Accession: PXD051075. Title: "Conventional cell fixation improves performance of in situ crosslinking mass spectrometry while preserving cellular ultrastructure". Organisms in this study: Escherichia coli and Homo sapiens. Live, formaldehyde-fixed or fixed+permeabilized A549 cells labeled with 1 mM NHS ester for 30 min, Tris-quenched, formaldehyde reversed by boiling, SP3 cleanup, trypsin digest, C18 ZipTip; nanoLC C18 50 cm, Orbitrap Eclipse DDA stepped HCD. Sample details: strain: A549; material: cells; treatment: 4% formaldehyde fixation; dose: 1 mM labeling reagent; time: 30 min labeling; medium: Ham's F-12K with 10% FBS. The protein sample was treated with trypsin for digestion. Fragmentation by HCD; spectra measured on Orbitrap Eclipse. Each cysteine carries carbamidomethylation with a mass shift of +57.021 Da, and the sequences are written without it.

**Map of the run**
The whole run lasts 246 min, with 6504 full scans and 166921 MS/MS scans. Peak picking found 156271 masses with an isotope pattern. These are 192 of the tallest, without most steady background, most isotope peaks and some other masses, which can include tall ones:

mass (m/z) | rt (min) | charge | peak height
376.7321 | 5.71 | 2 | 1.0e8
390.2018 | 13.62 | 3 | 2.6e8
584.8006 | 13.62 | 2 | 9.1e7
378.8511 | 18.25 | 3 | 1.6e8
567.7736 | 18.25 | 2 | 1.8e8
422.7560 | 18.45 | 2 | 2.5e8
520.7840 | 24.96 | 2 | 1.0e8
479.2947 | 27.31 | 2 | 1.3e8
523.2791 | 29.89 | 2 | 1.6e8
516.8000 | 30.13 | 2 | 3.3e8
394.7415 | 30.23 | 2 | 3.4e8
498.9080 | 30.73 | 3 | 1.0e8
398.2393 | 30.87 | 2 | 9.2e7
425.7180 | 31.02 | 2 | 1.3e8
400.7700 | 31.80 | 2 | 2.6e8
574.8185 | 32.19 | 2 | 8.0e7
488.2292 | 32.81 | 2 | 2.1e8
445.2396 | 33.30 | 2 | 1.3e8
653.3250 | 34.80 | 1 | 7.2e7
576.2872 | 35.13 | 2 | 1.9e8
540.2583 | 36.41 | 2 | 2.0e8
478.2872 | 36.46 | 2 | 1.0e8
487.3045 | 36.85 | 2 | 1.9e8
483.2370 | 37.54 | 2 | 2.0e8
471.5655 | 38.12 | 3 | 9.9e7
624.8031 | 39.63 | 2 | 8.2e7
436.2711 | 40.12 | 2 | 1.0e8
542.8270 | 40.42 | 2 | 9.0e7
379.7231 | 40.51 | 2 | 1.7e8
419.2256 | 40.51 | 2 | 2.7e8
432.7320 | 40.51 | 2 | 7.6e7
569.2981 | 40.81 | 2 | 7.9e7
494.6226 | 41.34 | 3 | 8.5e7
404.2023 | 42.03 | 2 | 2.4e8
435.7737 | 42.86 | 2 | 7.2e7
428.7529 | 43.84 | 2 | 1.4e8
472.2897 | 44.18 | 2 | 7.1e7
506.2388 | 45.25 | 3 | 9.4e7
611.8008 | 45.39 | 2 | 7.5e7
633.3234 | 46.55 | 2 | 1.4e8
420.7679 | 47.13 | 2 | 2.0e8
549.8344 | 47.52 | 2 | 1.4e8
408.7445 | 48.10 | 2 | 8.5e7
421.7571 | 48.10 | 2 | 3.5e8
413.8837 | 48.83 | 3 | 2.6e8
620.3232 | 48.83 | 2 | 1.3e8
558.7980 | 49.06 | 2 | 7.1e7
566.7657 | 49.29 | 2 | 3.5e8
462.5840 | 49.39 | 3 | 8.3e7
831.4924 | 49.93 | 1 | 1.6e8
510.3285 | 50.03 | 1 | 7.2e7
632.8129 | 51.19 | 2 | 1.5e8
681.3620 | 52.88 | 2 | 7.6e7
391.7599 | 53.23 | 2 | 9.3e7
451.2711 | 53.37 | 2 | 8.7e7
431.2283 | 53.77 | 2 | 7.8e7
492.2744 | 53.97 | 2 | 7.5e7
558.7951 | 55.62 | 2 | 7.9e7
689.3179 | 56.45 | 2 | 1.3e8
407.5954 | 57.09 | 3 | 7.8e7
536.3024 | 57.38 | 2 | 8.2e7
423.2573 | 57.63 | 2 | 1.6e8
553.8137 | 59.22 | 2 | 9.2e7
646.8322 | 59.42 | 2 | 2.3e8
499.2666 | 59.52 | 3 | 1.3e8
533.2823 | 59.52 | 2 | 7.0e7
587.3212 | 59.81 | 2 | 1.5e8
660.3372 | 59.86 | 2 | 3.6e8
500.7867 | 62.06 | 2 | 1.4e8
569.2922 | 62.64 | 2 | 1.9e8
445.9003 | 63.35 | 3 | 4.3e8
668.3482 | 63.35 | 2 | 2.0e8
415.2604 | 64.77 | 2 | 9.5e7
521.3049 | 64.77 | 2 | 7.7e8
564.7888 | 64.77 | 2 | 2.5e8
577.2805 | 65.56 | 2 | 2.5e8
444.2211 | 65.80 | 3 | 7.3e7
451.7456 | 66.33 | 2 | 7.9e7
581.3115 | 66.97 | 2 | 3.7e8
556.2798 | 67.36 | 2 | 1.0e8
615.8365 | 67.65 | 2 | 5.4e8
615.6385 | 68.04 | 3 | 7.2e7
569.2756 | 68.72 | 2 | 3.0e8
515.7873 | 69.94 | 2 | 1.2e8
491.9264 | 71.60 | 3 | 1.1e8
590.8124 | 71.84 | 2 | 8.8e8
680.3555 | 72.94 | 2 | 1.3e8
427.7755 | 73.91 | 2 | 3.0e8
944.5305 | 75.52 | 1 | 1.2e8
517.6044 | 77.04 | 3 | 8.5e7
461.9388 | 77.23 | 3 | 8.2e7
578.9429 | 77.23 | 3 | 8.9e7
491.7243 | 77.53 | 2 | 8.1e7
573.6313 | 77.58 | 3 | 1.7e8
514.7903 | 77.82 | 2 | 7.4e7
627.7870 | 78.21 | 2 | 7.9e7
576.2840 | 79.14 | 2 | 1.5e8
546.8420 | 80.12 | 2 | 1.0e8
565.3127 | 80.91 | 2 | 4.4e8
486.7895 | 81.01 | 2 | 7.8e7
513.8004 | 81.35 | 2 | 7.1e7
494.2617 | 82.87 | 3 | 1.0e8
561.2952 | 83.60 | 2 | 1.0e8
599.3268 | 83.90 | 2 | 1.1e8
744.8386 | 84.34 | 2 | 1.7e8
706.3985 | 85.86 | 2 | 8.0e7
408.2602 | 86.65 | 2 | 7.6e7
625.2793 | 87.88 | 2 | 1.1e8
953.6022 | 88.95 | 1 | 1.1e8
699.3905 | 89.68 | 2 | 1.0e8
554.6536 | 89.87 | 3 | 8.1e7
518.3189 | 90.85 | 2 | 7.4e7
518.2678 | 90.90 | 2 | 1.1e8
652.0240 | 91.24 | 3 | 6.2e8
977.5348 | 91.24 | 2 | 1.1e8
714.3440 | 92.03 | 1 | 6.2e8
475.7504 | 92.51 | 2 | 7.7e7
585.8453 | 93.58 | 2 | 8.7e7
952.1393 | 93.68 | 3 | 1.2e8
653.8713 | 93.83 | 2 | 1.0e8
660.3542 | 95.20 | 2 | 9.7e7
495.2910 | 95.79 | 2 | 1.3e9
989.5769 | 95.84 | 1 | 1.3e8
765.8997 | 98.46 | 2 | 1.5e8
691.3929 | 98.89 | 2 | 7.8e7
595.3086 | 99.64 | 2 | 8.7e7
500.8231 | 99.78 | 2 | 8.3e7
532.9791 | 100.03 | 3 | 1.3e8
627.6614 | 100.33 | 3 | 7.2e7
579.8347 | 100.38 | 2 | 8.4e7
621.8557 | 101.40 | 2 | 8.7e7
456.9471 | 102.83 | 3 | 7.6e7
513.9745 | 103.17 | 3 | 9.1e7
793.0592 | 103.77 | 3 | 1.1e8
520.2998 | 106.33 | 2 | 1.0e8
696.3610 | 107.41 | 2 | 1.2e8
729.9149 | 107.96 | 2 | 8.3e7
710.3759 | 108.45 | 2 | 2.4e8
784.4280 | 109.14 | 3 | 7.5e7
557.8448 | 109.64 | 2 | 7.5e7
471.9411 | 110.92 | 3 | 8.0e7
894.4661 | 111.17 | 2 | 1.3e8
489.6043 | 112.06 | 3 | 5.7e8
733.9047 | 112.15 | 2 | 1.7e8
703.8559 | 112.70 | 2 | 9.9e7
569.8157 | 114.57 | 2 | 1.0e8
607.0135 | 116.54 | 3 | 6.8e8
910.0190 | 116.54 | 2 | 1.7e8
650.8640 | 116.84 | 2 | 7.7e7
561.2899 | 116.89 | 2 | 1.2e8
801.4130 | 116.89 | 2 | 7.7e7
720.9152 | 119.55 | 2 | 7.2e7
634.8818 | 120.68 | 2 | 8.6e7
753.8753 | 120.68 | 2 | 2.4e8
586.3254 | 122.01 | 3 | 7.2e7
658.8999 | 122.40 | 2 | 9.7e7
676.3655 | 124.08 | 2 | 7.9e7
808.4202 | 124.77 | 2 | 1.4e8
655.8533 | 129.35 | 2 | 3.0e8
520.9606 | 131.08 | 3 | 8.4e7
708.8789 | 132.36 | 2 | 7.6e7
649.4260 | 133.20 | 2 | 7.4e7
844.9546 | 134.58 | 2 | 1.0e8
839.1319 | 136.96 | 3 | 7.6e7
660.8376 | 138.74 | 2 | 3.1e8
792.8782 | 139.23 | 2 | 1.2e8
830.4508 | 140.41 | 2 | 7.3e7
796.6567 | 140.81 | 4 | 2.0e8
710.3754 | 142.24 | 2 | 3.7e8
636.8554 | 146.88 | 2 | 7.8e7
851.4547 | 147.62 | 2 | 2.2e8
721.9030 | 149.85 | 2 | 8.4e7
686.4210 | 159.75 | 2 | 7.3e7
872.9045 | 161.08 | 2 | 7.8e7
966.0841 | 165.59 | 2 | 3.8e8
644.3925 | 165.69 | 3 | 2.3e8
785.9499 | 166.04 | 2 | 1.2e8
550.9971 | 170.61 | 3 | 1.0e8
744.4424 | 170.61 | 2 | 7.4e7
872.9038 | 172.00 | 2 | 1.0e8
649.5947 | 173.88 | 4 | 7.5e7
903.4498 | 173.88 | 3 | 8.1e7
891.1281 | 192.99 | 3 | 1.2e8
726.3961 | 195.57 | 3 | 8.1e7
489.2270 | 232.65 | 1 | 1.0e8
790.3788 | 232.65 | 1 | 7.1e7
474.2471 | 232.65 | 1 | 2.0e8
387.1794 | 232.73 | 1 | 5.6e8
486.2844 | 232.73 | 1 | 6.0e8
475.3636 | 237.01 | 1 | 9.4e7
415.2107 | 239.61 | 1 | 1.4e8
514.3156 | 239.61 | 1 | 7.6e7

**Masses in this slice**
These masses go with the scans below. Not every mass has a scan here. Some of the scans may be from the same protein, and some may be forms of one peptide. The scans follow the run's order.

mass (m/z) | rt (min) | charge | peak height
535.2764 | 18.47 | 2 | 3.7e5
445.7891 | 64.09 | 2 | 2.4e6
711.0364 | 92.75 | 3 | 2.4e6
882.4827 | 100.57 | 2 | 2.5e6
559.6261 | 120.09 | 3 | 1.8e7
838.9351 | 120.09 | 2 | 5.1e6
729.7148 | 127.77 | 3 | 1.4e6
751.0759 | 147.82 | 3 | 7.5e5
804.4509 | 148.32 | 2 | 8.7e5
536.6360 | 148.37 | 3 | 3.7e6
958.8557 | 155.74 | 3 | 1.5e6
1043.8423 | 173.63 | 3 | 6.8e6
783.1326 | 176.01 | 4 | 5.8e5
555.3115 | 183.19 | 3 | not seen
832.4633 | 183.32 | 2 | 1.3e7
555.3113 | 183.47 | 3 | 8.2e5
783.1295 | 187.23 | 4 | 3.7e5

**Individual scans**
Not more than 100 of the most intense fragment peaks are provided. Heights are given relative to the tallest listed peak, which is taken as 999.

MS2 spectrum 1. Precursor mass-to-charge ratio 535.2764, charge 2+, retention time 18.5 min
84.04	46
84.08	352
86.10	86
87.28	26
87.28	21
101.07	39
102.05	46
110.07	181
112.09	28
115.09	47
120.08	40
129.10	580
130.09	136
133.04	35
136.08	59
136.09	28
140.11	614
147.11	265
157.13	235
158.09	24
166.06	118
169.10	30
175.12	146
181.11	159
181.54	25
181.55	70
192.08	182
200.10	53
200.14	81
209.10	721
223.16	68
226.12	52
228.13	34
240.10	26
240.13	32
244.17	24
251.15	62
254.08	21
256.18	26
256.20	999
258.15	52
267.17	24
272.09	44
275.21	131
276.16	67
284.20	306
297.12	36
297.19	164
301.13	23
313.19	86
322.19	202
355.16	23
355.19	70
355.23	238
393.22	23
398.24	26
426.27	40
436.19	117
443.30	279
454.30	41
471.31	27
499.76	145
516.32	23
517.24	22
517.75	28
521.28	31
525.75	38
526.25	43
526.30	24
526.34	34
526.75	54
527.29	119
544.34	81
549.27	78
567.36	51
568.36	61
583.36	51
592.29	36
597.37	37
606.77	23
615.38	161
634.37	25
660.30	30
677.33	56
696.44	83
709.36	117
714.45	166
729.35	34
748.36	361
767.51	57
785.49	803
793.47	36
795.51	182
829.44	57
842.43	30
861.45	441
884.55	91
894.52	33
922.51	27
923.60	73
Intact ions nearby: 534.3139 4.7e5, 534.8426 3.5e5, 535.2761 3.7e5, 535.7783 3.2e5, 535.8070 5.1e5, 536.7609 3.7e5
Assignments: 147.11 y1 +K, 276.16 y2 +E, 436.19 y3 +C, 549.27 y4 +L, 677.33 y5 +Q, 748.36 y6 +A, 861.45 y7 +I, 499.76 y8²⁺ +H, 209.10 b2 +AH, 322.19 b3 +I, 393.22 b4 +A, 521.28 b5 +Q, 634.37 b6 +L, 129.10 y1-H2O, 130.09 y1-NH3, 258.15 y2-H2O, 660.30 y5-NH3, 181.11 a2, 313.19 internal-IAQ, 426.27 internal-IAQL, 84.04 immonium E-H2O, 84.08 immonium K-NH3, 86.10 immonium L/I, 101.07 immonium Q, 102.05 immonium E, 110.07 immonium H, 133.04 immonium C(cam)
Proposed peptide: AHIAQLCEK 0.99

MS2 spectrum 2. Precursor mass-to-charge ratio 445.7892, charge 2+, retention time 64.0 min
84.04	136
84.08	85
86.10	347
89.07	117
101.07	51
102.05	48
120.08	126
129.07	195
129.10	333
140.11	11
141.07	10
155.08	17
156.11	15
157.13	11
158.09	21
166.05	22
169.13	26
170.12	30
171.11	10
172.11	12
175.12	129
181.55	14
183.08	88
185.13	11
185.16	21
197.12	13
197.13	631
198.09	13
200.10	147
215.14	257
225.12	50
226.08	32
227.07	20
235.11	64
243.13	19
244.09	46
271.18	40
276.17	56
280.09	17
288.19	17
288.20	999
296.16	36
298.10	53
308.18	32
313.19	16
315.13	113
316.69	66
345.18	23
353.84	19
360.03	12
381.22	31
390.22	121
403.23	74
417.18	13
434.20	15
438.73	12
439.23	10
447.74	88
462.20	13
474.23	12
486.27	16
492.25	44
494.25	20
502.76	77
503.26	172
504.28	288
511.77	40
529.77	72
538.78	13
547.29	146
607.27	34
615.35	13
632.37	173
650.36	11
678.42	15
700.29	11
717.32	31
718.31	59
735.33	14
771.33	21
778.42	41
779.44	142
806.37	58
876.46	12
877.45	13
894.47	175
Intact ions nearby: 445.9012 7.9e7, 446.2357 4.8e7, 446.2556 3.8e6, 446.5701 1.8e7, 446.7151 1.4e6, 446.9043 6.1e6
Assignments: nothing assigned
Proposed peptide: unassigned

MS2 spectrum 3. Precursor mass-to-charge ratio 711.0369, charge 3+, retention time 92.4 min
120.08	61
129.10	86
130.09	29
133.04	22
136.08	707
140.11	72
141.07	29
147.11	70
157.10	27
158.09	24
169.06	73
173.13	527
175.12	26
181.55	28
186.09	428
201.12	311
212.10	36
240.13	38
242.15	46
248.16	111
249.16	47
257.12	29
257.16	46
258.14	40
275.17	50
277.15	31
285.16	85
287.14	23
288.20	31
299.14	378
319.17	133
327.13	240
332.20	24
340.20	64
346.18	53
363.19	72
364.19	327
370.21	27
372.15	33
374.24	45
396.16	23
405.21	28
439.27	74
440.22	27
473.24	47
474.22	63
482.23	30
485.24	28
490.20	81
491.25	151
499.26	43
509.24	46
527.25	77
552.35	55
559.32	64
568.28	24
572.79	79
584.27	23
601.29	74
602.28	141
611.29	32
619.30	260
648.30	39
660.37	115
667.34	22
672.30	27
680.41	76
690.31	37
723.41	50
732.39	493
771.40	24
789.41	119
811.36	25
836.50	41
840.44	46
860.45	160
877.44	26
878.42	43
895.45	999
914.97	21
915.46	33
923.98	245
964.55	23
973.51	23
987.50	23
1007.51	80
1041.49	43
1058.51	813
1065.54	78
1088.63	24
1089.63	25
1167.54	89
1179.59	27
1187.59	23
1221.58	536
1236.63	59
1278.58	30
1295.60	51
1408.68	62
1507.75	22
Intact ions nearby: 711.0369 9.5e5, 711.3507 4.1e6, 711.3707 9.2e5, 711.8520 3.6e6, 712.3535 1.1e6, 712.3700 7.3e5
Assignments: 147.11 y1 +K, 275.17 y2 +Q, 374.24 y3 +V, 559.32 y5 +GQ, 660.37 y6 +T, 789.41 y7 +E, 860.45 y8 +A, 1007.51 y9 +F, 1167.54 y10 +C, 1295.60 y11 +Q, 648.30 y11²⁺, 1408.68 y12 +I, 1507.75 y13 +V, 923.98 y16²⁺ +PNK, 973.51 y17²⁺ +V, 186.09 b2 +AN, 285.16 b3 +V, 723.41 b7, 836.50 b8 +I, 964.55 b9 +Q, 129.10 y1-H2O, 130.09 y1-NH3, 258.14 y2-NH3, 771.40 y7-H2O, 1278.58 y11-NH3, 914.97 y16-H2O²⁺, 915.46 y16-NH3²⁺, 169.06 b2-NH3, 158.09 a2, 257.16 a3, 287.14 internal-TGQ, 340.20 internal-PNK, 439.27 internal-VPNK, 552.35 internal-PNKVI, 680.41 internal-PNKVIQ, 120.08 immonium F, 133.04 immonium C(cam)
Proposed peptide: ANVPNKVIQCFAETGQVQK 0.99

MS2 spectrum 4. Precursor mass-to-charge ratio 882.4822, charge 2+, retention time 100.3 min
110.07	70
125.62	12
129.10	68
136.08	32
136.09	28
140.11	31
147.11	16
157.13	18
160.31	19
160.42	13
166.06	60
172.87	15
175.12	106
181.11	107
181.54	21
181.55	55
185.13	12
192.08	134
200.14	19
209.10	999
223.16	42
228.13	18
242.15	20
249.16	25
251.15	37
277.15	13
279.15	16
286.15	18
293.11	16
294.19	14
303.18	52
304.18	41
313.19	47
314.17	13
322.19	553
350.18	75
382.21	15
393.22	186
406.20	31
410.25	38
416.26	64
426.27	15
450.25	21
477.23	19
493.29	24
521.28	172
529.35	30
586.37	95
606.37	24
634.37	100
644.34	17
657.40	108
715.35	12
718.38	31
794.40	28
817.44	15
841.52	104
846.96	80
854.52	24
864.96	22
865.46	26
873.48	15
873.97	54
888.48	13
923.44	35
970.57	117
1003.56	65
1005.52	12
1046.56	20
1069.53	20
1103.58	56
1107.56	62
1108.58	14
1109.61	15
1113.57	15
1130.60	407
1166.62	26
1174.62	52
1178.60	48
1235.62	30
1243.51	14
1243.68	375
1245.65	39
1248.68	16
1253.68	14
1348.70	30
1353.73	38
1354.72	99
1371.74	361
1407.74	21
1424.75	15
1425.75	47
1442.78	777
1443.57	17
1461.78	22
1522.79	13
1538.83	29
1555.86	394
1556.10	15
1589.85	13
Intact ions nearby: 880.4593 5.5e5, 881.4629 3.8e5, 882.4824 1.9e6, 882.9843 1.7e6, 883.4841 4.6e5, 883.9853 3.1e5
Relative to scan 1, the neutral mass is about 694.41 Da heavier. Recurring here: scan 1's b2, b3, b4, b5 and b6. Moved by the same mass: scan 1's y1 to 841.52 (y7 here), y2 to 970.57 (y8 here), y3 to 1130.60 (y9 here), y4 to 1243.68 (y10 here), y5 to 1371.74 (y11 here).
Assignments: 175.12 y1 +R, 303.18 y2 +Q, 416.26 y3 +L, 529.35 y4 +L, 586.37 y5 +G, 657.40 y6 +A, 841.52 y7 +K[+56.0262], 970.57 y8 +E, 1130.60 y9 +C, 1243.68 y10 +L, 1371.74 y11 +Q, 1442.78 y12 +A, 1555.86 y13 +I, 846.96 y14²⁺ +H, 209.10 b2 +AH, 322.19 b3 +I, 393.22 b4 +A, 521.28 b5 +Q, 634.37 b6 +L, 794.40 b7 +C, 923.44 b8 +E, 1107.56 b9 +K[+56.0262], 1178.60 b10 +A, 1235.62 b11 +G, 1348.70 b12 +L, 1461.78 b13 +L, 1589.85 b14 +Q, 286.15 y2-NH3, 1113.57 y9-NH3, 1353.73 y11-H2O, 1354.72 y11-NH3, 1425.75 y12-NH3, 1538.83 y13-NH3, 304.18 b3-H2O, 181.11 a2, 294.19 a3, 493.29 a5, 606.37 a6, 873.48 parent-H2O²⁺, 873.97 parent-NH3²⁺, 157.13 internal-IA-CO, 185.13 internal-IA, 223.16 internal-HI-CO, 242.15 internal-QL, 251.15 internal-HI, 313.19 internal-IAQ, 314.17 internal-EK[+56.0262], 426.27 internal-IAQL, 450.25 internal-HIAQ, 110.07 immonium H
Proposed peptide: AHIAQLCEK[+56.0262]AGLLQR 0.90

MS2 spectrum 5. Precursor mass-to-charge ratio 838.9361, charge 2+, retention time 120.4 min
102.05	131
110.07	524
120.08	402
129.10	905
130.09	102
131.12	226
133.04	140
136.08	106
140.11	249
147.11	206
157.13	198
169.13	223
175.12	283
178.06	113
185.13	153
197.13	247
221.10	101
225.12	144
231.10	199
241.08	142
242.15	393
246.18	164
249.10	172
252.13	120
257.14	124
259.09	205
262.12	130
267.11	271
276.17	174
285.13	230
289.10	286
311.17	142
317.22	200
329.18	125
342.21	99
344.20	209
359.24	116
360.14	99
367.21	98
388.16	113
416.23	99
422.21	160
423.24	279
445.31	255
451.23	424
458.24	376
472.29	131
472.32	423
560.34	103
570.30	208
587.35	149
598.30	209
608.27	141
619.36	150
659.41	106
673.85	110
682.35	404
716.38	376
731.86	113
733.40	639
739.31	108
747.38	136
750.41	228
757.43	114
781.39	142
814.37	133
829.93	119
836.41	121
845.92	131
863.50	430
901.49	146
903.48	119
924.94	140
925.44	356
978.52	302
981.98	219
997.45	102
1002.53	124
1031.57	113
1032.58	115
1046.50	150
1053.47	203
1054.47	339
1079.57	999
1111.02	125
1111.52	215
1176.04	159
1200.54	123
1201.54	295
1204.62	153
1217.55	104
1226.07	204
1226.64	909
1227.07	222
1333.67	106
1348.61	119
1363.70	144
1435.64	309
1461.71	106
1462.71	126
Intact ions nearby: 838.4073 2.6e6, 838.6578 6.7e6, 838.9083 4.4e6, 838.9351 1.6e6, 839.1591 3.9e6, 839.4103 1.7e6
Assignments: 175.12 y1 +R, 359.24 y2 +K[+56.0262], 472.32 y3 +I, 587.35 y4 +D, 750.41 y5 +Y, 863.50 y6 +L, 978.52 y7 +D, 1079.57 y8 +T, 1226.64 y9 +F, 1363.70 y10 +H, 682.35 y10²⁺, 185.13 b2 +AL, 451.23 b4 +EH, 598.30 b5 +F, 814.37 b7 +TD, 342.21 y2-NH3, 157.13 a2, 423.24 a4, 570.30 a5, 829.93 parent-H2O²⁺, 102.05 immonium E, 110.07 immonium H, 120.08 immonium F, 136.08 immonium Y
Proposed peptide: ALEHFTDLYDIK[+56.0262]R 0.90

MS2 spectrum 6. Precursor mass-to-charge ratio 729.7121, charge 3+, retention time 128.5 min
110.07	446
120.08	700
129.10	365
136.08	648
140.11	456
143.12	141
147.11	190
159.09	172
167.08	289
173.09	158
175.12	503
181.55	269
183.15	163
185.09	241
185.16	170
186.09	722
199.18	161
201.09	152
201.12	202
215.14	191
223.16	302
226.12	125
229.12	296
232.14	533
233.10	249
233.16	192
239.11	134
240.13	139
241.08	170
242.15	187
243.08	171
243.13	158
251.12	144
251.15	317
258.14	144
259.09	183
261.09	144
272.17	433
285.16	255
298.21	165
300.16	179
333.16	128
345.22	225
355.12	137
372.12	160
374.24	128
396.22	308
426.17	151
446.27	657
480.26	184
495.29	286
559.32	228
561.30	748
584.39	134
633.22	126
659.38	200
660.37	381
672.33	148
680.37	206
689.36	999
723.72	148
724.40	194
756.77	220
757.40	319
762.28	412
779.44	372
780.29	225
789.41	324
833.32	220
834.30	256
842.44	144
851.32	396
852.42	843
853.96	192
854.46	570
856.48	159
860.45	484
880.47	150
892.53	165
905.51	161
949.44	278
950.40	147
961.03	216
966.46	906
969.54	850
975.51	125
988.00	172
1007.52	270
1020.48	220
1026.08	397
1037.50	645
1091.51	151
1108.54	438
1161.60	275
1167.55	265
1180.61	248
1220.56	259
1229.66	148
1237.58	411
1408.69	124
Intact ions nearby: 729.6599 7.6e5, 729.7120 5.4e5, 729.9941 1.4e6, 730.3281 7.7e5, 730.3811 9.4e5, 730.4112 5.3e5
Relative to scan 3, this peptide measures about 56.03 Da heavier. Shared peaks include scan 3's y3, y5, y6, y7, y8, y9, y10 and y12. Shifted by that mass: that scan's b7 to 779.44, b8 to 892.53.
Assignments: 147.11 y1 +K, 374.24 y3 +VQ, 559.32 y5 +GQ, 660.37 y6 +T, 789.41 y7 +E, 860.45 y8 +A, 1007.52 y9 +F, 1167.55 y10 +C, 1408.69 y12 +IQ, 186.09 b2 +AN, 285.16 b3 +V, 680.37 b6 +PNK[+56.0262], 779.44 b7 +V, 892.53 b8 +I, 1180.61 b10 +QC, 129.10 y1-H2O, 258.14 y2-NH3, 842.44 y8-H2O, 120.08 immonium F
Proposed peptide: ANVPNK[+56.0262]VIQCFAETGQVQK 0.85; else another sequence or form 0.15

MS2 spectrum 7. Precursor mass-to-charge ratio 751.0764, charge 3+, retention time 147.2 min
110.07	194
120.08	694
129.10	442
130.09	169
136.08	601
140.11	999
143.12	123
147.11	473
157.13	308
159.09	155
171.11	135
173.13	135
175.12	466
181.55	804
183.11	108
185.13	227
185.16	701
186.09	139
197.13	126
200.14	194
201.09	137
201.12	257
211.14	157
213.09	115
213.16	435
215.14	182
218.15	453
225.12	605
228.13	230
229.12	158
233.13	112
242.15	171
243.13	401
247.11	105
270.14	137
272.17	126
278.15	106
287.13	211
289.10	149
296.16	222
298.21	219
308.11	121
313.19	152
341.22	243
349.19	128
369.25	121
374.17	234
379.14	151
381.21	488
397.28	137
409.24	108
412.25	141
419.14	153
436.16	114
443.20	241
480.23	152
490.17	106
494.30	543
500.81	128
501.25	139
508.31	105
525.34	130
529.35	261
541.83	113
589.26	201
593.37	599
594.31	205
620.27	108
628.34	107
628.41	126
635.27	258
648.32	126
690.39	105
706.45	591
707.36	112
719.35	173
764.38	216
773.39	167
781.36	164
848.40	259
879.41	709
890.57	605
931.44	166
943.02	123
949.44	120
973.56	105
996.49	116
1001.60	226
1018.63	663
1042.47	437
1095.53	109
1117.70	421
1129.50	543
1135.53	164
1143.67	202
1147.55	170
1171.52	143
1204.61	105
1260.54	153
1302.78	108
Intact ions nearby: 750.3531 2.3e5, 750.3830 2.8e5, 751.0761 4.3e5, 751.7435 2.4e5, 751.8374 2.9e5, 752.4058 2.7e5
Assignments: 147.11 y1 +K, 218.15 y2 +A, 381.21 y3 +Y, 494.30 y4 +L, 593.37 y5 +V, 706.45 y6 +I, 890.57 y7 +K[+56.0262], 1018.63 y8 +Q, 1117.70 y9 +V, 1302.78 y11 +GQ, 213.16 b2 +VI, 341.22 b3 +Q, 501.25 b4 +C, 648.32 b5 +F, 719.35 b6 +A, 848.40 b7 +E, 949.44 b8 +T, 773.39 b13²⁺, 129.10 y1-H2O, 130.09 y1-NH3, 200.14 y2-H2O, 201.12 y2-NH3, 1001.60 y8-NH3, 931.44 b8-H2O, 764.38 b13-H2O²⁺, 185.16 a2, 287.13 internal-TGQ, 379.14 internal-CFA, 397.28 internal-K[+56.0262]IV, 412.25 internal-VQK[+56.0262], 436.16 internal-QCF, 525.34 internal-VQK[+56.0262]I, 120.08 immonium F, 136.08 immonium Y
Proposed peptide: VIQCFAETGQVQK[+56.0262]IVLYAK 0.90

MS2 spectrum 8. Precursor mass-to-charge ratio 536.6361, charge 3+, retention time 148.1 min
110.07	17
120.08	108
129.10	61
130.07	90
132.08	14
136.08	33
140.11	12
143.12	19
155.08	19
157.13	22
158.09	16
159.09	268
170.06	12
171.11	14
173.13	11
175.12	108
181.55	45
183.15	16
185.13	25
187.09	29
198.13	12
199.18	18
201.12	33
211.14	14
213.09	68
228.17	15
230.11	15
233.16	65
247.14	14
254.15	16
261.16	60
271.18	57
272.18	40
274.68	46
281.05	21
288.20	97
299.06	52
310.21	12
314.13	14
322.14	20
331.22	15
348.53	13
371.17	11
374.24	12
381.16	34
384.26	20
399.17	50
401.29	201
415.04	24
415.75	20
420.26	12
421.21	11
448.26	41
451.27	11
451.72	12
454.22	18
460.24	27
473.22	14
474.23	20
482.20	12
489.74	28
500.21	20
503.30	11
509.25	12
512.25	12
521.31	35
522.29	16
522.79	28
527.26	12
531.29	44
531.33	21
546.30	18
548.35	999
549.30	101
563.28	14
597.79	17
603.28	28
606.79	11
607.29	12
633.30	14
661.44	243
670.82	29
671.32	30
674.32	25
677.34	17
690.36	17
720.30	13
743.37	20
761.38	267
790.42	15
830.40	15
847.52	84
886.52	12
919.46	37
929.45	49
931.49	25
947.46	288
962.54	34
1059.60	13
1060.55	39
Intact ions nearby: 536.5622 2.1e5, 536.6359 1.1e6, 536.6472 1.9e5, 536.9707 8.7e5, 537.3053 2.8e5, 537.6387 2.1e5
Assignments: 175.12 y1 +R, 288.20 y2 +L, 401.29 y3 +L, 548.35 y4 +F, 274.68 y4²⁺, 661.44 y5 +I, 331.22 y5²⁺, 847.52 y6 +W, 962.54 y7 +D, 1059.60 y8 +P, 228.17 b2 +KV, 448.26 b4 +GY, 549.30 b5 +T, 761.38 b7 +PD, 947.46 b8 +W, 474.23 b8²⁺, 1060.55 b9 +I, 158.09 y1-NH3, 271.18 y2-NH3, 384.26 y3-NH3, 531.33 y4-NH3, 415.75 y6-NH3²⁺, 211.14 b2-NH3, 531.29 b5-H2O, 743.37 b7-H2O, 929.45 b8-H2O, 420.26 a4, 521.31 a5, 919.46 a8, 213.09 internal-PD, 233.16 internal-IF-CO, 261.16 internal-IF, 314.13 internal-TPD, 322.14 internal-GYT, 374.24 internal-IFL, 399.17 internal-PDW, 421.21 internal-VGYT, 500.21 internal-TPDW, 512.25 internal-PDWI, 120.08 immonium F, 136.08 immonium Y, 159.09 immonium W
Proposed peptide: KVGYTPDWIFLLR 0.99

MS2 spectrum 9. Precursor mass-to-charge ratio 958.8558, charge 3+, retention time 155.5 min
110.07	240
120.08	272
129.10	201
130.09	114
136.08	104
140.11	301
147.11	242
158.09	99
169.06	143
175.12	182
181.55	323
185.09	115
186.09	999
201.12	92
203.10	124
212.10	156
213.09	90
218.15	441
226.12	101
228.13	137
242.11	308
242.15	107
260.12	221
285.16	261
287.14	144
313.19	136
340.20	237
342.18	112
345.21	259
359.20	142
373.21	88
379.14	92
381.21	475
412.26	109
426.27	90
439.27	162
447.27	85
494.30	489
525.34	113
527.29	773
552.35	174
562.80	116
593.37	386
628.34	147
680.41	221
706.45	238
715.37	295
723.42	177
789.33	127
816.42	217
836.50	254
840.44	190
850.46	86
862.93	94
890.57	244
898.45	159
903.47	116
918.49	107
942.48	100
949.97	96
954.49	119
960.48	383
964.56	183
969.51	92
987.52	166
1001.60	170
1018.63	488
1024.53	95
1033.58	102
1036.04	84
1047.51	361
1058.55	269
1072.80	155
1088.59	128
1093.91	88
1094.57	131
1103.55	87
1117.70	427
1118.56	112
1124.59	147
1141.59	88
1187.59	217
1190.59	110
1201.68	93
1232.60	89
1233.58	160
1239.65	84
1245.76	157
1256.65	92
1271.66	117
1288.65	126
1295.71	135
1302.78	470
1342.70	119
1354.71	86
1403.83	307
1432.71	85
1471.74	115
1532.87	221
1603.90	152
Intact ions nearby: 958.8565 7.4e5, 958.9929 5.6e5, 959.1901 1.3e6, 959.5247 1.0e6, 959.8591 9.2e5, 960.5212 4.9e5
Compared with scan 7, the neutral mass is about 623.34 Da heavier. Shared peaks include that scan's y3, y4, y5, y6, y7, y8, y9 and y11. Moved by the same mass: that scan's b2 to 836.50 (b8 here), b3 to 964.56 (b9 here), b4 to 1124.59 (b10 here), b5 to 1271.66 (b11 here), b6 to 1342.70 (b12 here).
Assignments: 147.11 y1 +K, 218.15 y2 +A, 381.21 y3 +Y, 494.30 y4 +L, 593.37 y5 +V, 706.45 y6 +I, 890.57 y7 +K[+56.0262], 1018.63 y8 +Q, 1117.70 y9 +V, 1245.76 y10 +Q, 1302.78 y11 +G, 1403.83 y12 +T, 1532.87 y13 +E, 1603.90 y14 +A, 1295.71 y22²⁺, 186.09 b2 +AN, 285.16 b3 +V, 723.42 b7, 836.50 b8 +I, 964.56 b9 +Q, 1124.59 b10 +C, 562.80 b10²⁺, 1271.66 b11 +F, 1342.70 b12 +A, 1471.74 b13 +E, 129.10 y1-H2O, 130.09 y1-NH3, 201.12 y2-NH3, 345.21 y6-NH3²⁺, 1001.60 y8-NH3, 169.06 b2-NH3, 158.09 a2, 212.10 internal-PN, 228.13 internal-QV, 242.15 internal-IQ, 287.14 internal-TGQ, 313.19 internal-QK[+56.0262], 340.20 internal-PNK, 379.14 internal-CFA, 412.26 internal-VQK[+56.0262], 426.27 internal-QK[+56.0262]I, 439.27 internal-VPNK, 525.34 internal-VQK[+56.0262]I, 552.35 internal-PNKVI, 680.41 internal-PNKVIQ, 120.08 immonium F, 136.08 immonium Y
Proposed peptide: ANVPNKVIQCFAETGQVQK[+56.0262]IVLYAK 0.90

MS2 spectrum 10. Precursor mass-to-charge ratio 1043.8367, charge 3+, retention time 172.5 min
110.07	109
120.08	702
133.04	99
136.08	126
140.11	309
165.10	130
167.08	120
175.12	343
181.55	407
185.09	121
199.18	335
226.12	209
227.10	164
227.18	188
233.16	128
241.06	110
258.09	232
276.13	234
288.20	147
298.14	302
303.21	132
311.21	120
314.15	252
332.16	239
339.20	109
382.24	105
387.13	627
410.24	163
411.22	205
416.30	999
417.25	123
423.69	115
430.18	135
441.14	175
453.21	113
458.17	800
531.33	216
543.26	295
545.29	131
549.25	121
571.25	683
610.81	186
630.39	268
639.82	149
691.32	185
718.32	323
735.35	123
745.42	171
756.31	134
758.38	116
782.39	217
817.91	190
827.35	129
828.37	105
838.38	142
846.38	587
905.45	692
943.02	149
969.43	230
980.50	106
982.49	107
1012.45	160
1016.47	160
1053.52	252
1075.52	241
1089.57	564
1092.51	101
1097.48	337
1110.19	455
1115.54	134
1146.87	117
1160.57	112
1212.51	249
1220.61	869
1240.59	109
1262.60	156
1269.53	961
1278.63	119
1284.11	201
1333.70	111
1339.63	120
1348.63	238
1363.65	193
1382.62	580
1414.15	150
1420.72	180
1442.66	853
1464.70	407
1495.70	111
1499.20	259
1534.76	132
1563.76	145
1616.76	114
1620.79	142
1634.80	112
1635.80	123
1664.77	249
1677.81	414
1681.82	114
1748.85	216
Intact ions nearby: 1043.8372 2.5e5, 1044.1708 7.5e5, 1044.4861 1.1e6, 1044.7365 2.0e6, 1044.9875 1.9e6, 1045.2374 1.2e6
Assignments: 175.12 y1 +R, 453.21 y3 +YD, 691.32 y5 +TH, 838.38 y6 +F, 969.43 y7 +M, 1097.48 y8 +Q, 549.25 y8²⁺, 1212.51 y9 +N[+0.9840], 1269.53 y10 +G, 1382.62 y11 +L, 1495.70 y12 +I, 227.18 b2 +LL, 982.49 b8, 1053.52 b9 +A, 1278.63 b11 +PQ, 639.82 b11²⁺, 1563.76 b14 +VAD, 782.39 b14²⁺, 1634.80 b15 +A, 817.91 b15²⁺, 199.18 a2, 110.07 immonium H, 120.08 immonium F, 136.08 immonium Y, 1635.80 b15+i
Proposed peptide: LLEMNLMHAPQVADAILGN[+0.9840]QMFTHYDR 0.99

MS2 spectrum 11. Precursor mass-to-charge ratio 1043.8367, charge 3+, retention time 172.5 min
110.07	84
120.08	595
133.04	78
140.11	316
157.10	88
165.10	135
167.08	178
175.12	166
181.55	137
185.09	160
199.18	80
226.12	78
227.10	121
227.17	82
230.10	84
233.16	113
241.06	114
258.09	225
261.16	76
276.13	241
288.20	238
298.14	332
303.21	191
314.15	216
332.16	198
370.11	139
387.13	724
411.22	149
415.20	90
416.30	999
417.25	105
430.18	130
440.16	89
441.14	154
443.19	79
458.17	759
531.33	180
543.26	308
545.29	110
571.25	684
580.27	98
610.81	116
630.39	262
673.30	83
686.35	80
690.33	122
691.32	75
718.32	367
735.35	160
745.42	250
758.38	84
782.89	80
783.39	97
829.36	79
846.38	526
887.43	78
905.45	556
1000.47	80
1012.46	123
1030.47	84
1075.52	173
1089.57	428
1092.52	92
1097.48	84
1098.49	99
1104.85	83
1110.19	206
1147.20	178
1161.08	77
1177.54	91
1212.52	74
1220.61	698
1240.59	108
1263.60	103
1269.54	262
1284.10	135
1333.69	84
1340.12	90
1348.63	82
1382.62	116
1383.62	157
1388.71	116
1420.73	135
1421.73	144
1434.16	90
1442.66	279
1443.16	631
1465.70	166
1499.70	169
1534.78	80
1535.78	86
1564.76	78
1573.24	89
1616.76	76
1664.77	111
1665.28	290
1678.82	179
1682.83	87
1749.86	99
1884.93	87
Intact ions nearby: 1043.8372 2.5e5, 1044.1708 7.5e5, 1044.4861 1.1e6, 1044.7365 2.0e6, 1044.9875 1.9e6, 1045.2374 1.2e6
Assignments: nothing assigned
Proposed peptide: unassigned

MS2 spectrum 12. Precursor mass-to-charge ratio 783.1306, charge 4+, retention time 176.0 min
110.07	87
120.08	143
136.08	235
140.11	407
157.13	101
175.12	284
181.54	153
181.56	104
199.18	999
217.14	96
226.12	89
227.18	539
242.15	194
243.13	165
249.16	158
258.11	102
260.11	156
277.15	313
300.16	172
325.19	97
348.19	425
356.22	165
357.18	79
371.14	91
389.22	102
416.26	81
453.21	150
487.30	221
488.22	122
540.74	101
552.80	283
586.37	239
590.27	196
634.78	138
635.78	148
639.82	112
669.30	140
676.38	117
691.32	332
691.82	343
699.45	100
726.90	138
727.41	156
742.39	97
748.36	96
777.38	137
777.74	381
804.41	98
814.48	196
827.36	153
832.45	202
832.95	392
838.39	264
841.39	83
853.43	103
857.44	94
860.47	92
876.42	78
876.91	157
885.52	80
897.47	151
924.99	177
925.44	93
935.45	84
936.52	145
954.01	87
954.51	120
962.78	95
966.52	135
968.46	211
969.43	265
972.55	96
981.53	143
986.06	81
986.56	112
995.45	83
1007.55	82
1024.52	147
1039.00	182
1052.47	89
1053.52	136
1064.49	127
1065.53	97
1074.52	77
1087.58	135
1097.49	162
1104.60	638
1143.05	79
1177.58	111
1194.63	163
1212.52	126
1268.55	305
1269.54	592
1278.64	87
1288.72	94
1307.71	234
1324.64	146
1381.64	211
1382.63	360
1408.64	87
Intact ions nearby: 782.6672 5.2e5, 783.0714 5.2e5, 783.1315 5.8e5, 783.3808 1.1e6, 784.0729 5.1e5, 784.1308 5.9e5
The same neutral mass as scan 10, at another charge, but 4 min later. Shared peaks include scan 10's y3, y5, y6, y7, y8, y9, y10 and y11.
Assignments: 175.12 y1 +R, 453.21 y3 +YD, 590.27 y4 +H, 691.32 y5 +T, 838.39 y6 +F, 969.43 y7 +M, 1097.49 y8 +Q, 1212.52 y9 +N[+0.9840], 1269.54 y10 +G, 1382.63 y11 +L, 691.82 y11²⁺, 748.36 y12²⁺ +I, 841.39 y14²⁺ +DA, 876.91 y15²⁺ +A, 1039.00 y18²⁺ +PQV, 1074.52 y19²⁺ +A, 1143.05 y20²⁺ +H, 925.44 y24³⁺, 968.46 y25³⁺ +E, 227.18 b2 +LL, 356.22 b3 +E, 1053.52 b9, 1278.64 b11 +PQ, 639.82 b11²⁺, 540.74 y8-NH3²⁺, 199.18 a2, 258.11 internal-ADA, 300.16 internal-DAI, 325.19 internal-PQV, 357.18 internal-VADA, 488.22 internal-LEMN, 110.07 immonium H, 120.08 immonium F, 136.08 immonium Y
Proposed peptide: LLEMNLMHAPQVADAILGN[+0.9840]QMFTHYDR 0.98

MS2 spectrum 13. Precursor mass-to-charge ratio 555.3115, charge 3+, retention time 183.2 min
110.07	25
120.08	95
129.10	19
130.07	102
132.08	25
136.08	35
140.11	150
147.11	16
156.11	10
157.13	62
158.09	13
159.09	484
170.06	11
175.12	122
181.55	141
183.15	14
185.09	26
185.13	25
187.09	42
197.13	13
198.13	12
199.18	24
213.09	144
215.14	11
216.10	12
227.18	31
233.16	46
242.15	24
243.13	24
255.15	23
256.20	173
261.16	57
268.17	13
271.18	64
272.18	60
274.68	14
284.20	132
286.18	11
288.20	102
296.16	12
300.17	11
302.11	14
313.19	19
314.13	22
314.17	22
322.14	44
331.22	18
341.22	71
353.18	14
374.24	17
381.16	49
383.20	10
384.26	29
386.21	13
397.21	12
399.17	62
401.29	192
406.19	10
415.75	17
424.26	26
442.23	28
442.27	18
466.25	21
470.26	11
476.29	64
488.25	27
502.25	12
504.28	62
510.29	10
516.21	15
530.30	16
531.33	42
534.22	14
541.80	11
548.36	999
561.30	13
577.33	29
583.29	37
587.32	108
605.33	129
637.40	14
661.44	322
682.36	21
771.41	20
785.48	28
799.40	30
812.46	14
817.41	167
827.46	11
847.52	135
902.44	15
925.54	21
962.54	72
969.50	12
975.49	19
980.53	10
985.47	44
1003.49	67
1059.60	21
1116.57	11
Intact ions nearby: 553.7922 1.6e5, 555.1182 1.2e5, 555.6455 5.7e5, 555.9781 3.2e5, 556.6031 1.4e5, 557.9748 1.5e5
Against scan 8, this peptide measures about 56.03 Da heavier. The peaks in common include scan 8's y3, y4, y4²⁺, y5, y5²⁺, y6, y7 and y8. Shifted by that mass: that scan's b2 to 284.20, b4 to 504.28, b5 to 605.33, b7 to 817.41, b8 to 1003.49.
Assignments: 175.12 y1 +R, 288.20 y2 +L, 401.29 y3 +L, 548.36 y4 +F, 274.68 y4²⁺, 661.44 y5 +I, 331.22 y5²⁺, 847.52 y6 +W, 962.54 y7 +D, 1059.60 y8 +P, 530.30 y8²⁺, 185.13 b1 +[+56.0262]-K, 284.20 b2 +V, 341.22 b3 +G, 504.28 b4 +Y, 605.33 b5 +T, 817.41 b7 +PD, 1003.49 b8 +W, 502.25 b8²⁺, 1116.57 b9 +I, 158.09 y1-NH3, 271.18 y2-NH3, 384.26 y3-NH3, 531.33 y4-NH3, 415.75 y6-NH3²⁺, 682.36 y11-NH3²⁺, 587.32 b5-H2O, 799.40 b7-H2O, 985.47 b8-H2O, 157.13 a1, 256.20 a2, 476.29 a4, 577.33 a5, 185.09 internal-PD-CO, 199.18 internal-LL-CO, 213.09 internal-PD, 227.18 internal-LL, 233.16 internal-IF-CO, 261.16 internal-IF, 272.18 internal-WI-CO, 300.17 internal-WI, 302.11 internal-DW, 314.13 internal-TPD, 322.14 internal-GYT, 374.24 internal-IFL, 399.17 internal-PDW, 120.08 immonium F, 136.08 immonium Y, 159.09 immonium W
Proposed peptide: [+56.0262]-KVGYTPDWIFLLR 0.55; else K[+56.0262]VGYTPDWIFLLR 0.30; else another sequence or form 0.15

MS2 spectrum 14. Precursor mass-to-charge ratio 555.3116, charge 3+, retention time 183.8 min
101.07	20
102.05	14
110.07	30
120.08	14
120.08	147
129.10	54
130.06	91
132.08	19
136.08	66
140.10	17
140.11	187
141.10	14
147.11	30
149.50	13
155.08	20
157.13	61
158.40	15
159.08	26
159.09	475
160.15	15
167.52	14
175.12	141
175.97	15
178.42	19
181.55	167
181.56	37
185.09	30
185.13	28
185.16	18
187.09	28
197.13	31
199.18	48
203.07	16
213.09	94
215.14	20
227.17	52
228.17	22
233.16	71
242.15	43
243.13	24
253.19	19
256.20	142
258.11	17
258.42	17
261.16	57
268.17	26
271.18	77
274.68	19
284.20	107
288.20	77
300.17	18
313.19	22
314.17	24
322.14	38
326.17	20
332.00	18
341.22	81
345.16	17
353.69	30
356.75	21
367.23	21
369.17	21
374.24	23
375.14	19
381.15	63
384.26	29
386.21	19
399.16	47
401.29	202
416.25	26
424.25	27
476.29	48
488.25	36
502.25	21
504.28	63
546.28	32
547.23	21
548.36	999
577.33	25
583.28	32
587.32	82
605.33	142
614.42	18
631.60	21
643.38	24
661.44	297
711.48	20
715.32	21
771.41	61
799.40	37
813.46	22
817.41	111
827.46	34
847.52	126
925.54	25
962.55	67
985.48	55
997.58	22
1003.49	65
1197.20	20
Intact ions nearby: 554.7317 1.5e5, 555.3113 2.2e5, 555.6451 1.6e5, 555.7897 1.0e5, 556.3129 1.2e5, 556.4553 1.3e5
Assignments: 175.12 y1 +R, 288.20 y2 +L, 401.29 y3 +L, 548.36 y4 +F, 274.68 y4²⁺, 661.44 y5 +I, 847.52 y6 +W, 962.55 y7 +D, 284.20 b2 +K[+56.0262]V, 341.22 b3 +G, 504.28 b4 +Y, 605.33 b5 +T, 817.41 b7 +PD, 1003.49 b8 +W, 502.25 b8²⁺, 271.18 y2-NH3, 384.26 y3-NH3, 587.32 b5-H2O, 799.40 b7-H2O, 985.48 b8-H2O, 157.13 a1, 256.20 a2, 476.29 a4, 577.33 a5, 185.09 internal-PD-CO, 199.18 internal-LL-CO, 213.09 internal-PD, 227.17 internal-LL, 233.16 internal-IF-CO, 261.16 internal-IF, 300.17 internal-WI, 322.14 internal-GYT, 374.24 internal-IFL, 399.16 internal-PDW, 120.08 immonium F, 136.08 immonium Y, 159.09 immonium W
Proposed peptide: K[+56.0262]VGYTPDWIFLLR 0.45; else [+56.0262]-KVGYTPDWIFLLR 0.35; else another sequence or form 0.20

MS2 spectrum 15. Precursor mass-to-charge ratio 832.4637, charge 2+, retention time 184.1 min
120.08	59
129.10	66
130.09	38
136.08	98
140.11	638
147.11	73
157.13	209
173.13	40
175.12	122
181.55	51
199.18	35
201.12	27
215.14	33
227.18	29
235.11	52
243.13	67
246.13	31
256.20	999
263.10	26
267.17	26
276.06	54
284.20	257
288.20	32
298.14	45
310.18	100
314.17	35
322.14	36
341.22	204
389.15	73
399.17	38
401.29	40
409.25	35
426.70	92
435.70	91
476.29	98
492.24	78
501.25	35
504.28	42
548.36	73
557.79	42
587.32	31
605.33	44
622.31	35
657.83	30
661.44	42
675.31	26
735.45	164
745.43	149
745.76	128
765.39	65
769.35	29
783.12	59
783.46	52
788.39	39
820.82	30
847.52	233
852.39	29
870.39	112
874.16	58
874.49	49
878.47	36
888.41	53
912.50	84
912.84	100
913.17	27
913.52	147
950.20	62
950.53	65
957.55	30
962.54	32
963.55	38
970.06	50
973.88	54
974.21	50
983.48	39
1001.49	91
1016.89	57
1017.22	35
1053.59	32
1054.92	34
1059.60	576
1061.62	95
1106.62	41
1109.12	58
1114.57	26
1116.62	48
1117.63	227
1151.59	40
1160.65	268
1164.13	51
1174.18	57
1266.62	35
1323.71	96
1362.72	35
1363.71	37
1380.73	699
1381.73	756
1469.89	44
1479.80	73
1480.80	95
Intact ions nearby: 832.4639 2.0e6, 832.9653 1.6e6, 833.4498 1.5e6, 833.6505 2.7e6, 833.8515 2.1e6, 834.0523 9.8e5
Against scan 8, the neutral mass is about 56.03 Da heavier. Recurring here: that scan's y1, y2, y3, y4, y5, y6, y7 and y8. Shifted by that mass: scan 8's b2 to 284.20, b4 to 504.28, b5 to 605.33.
Assignments: 175.12 y1 +R, 288.20 y2 +L, 401.29 y3 +L, 548.36 y4 +F, 661.44 y5 +I, 847.52 y6 +W, 962.54 y7 +D, 1059.60 y8 +P, 1160.65 y9 +T, 1323.71 y10 +Y, 1380.73 y11 +G, 1479.80 y12 +V, 284.20 b2 +K[+56.0262]V, 341.22 b3 +G, 504.28 b4 +Y, 605.33 b5 +T, 1362.72 y11-H2O, 1363.71 y11-NH3, 267.17 b2-NH3, 587.32 b5-H2O, 157.13 a1, 256.20 a2, 476.29 a4, 199.18 internal-LL-CO, 227.18 internal-LL, 322.14 internal-GYT, 399.17 internal-PDW, 120.08 immonium F, 136.08 immonium Y, 963.55 y7+i, 1381.73 y11+i, 1480.80 y12+i
Proposed peptide: K[+56.0262]VGYTPDWIFLLR 0.90

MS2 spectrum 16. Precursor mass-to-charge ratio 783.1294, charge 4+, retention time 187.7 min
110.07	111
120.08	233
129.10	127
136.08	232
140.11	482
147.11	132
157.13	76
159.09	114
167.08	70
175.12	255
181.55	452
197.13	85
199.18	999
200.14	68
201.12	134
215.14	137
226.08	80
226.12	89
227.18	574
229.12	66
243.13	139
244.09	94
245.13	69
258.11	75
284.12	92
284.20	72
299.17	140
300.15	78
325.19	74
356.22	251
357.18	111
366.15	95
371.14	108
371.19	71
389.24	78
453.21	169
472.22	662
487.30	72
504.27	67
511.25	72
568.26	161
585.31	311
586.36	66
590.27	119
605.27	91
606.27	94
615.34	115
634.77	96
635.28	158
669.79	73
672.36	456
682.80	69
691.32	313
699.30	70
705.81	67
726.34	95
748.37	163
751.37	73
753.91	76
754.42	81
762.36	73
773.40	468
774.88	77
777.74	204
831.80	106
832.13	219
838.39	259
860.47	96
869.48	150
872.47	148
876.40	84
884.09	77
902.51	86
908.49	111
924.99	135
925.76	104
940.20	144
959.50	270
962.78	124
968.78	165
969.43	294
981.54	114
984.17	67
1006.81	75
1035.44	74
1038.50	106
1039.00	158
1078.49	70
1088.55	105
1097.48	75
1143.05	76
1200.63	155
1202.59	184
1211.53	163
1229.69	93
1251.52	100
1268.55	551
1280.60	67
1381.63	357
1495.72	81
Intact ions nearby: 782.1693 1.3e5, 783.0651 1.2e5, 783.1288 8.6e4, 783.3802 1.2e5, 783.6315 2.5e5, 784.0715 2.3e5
The same neutral mass as scan 10, in a different charge state, but 15 min later. A modification may sit on another residue here, which would move the fragments between the two sites. Shared peaks include that scan's b2, y1, y3, y5, y6, y7 and y8.
Assignments: 175.12 y1 +R, 453.21 y3 +YD, 590.27 y4 +H, 691.32 y5 +T, 838.39 y6 +F, 969.43 y7 +M, 1097.48 y8 +Q, 1211.53 y9 +N, 606.27 y9²⁺, 1268.55 y10 +G, 634.77 y10²⁺, 1381.63 y11 +L, 876.40 y15²⁺, 1038.50 y18²⁺ +PQV, 227.18 b2 +LL, 356.22 b3 +E, 1251.52 y10-NH3, 682.80 y11-NH3²⁺, 199.18 a2, 258.11 internal-ADA, 284.20 internal-ILG, 299.17 internal-QVA, 300.15 internal-DAI, 325.19 internal-PQV, 357.18 internal-VADA, 371.19 internal-ADAI, 511.25 internal-PQVAD, 110.07 immonium H, 120.08 immonium F, 136.08 immonium Y, 1039.00 y18²⁺+i
Proposed peptide: LLEMN[+0.9840]LMHAPQVADAILGNQMFTHYDR 0.80; else LLEMNLMHAPQ[+0.9840]VADAILGNQMFTHYDR 0.15

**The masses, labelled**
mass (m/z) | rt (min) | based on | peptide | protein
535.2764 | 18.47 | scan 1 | AHIAQLCEK | CLTC (or a close relative)
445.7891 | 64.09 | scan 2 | unlabelled | -
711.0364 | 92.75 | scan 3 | ANVPNKVIQCFAETGQVQK | CLTC
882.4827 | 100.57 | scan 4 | AHIAQLCEK[+56.0262]AGLLQR | CLTC
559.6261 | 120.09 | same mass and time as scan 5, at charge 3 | ALEHFTDLYDIK[+56.0262]R | CLTC
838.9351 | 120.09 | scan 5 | ALEHFTDLYDIK[+56.0262]R | CLTC
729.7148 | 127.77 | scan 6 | ANVPNK[+56.0262]VIQCFAETGQVQK | CLTC
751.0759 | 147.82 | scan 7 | VIQCFAETGQVQK[+56.0262]IVLYAK | CLTC
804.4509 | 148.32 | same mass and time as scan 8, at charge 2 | KVGYTPDWIFLLR | CLTC (or a close relative)
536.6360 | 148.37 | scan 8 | KVGYTPDWIFLLR | CLTC (or a close relative)
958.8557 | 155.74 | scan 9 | ANVPNKVIQCFAETGQVQK[+56.0262]IVLYAK | CLTC
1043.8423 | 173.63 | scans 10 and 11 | LLEMNLMHAPQVADAILGN[+0.9840]QMFTHYDR | CLTC
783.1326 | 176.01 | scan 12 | LLEMNLMHAPQVADAILGN[+0.9840]QMFTHYDR | CLTC
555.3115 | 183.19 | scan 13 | [+56.0262]-KVGYTPDWIFLLR (site uncertain) | CLTC (or a close relative)
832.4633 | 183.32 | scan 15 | K[+56.0262]VGYTPDWIFLLR | CLTC (or a close relative)
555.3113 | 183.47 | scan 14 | K[+56.0262]VGYTPDWIFLLR (only a guess) | CLTC (or a close relative), if the peptide is right
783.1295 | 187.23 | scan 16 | LLEMN[+0.9840]LMHAPQVADAILGNQMFTHYDR (site uncertain) | CLTC

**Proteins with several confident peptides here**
- Scans 1, 3, 4, 5, 6, 7, 8, 9, 10, 12, 13, 15 and 16: 8 peptides of Clathrin heavy chain 1 (CLTC, Q00610). These scans cover residues 482-519 and 584-638 of its 1675 residues. 2 of the peptides could also come from a close relative. Scan 14 may belong here too.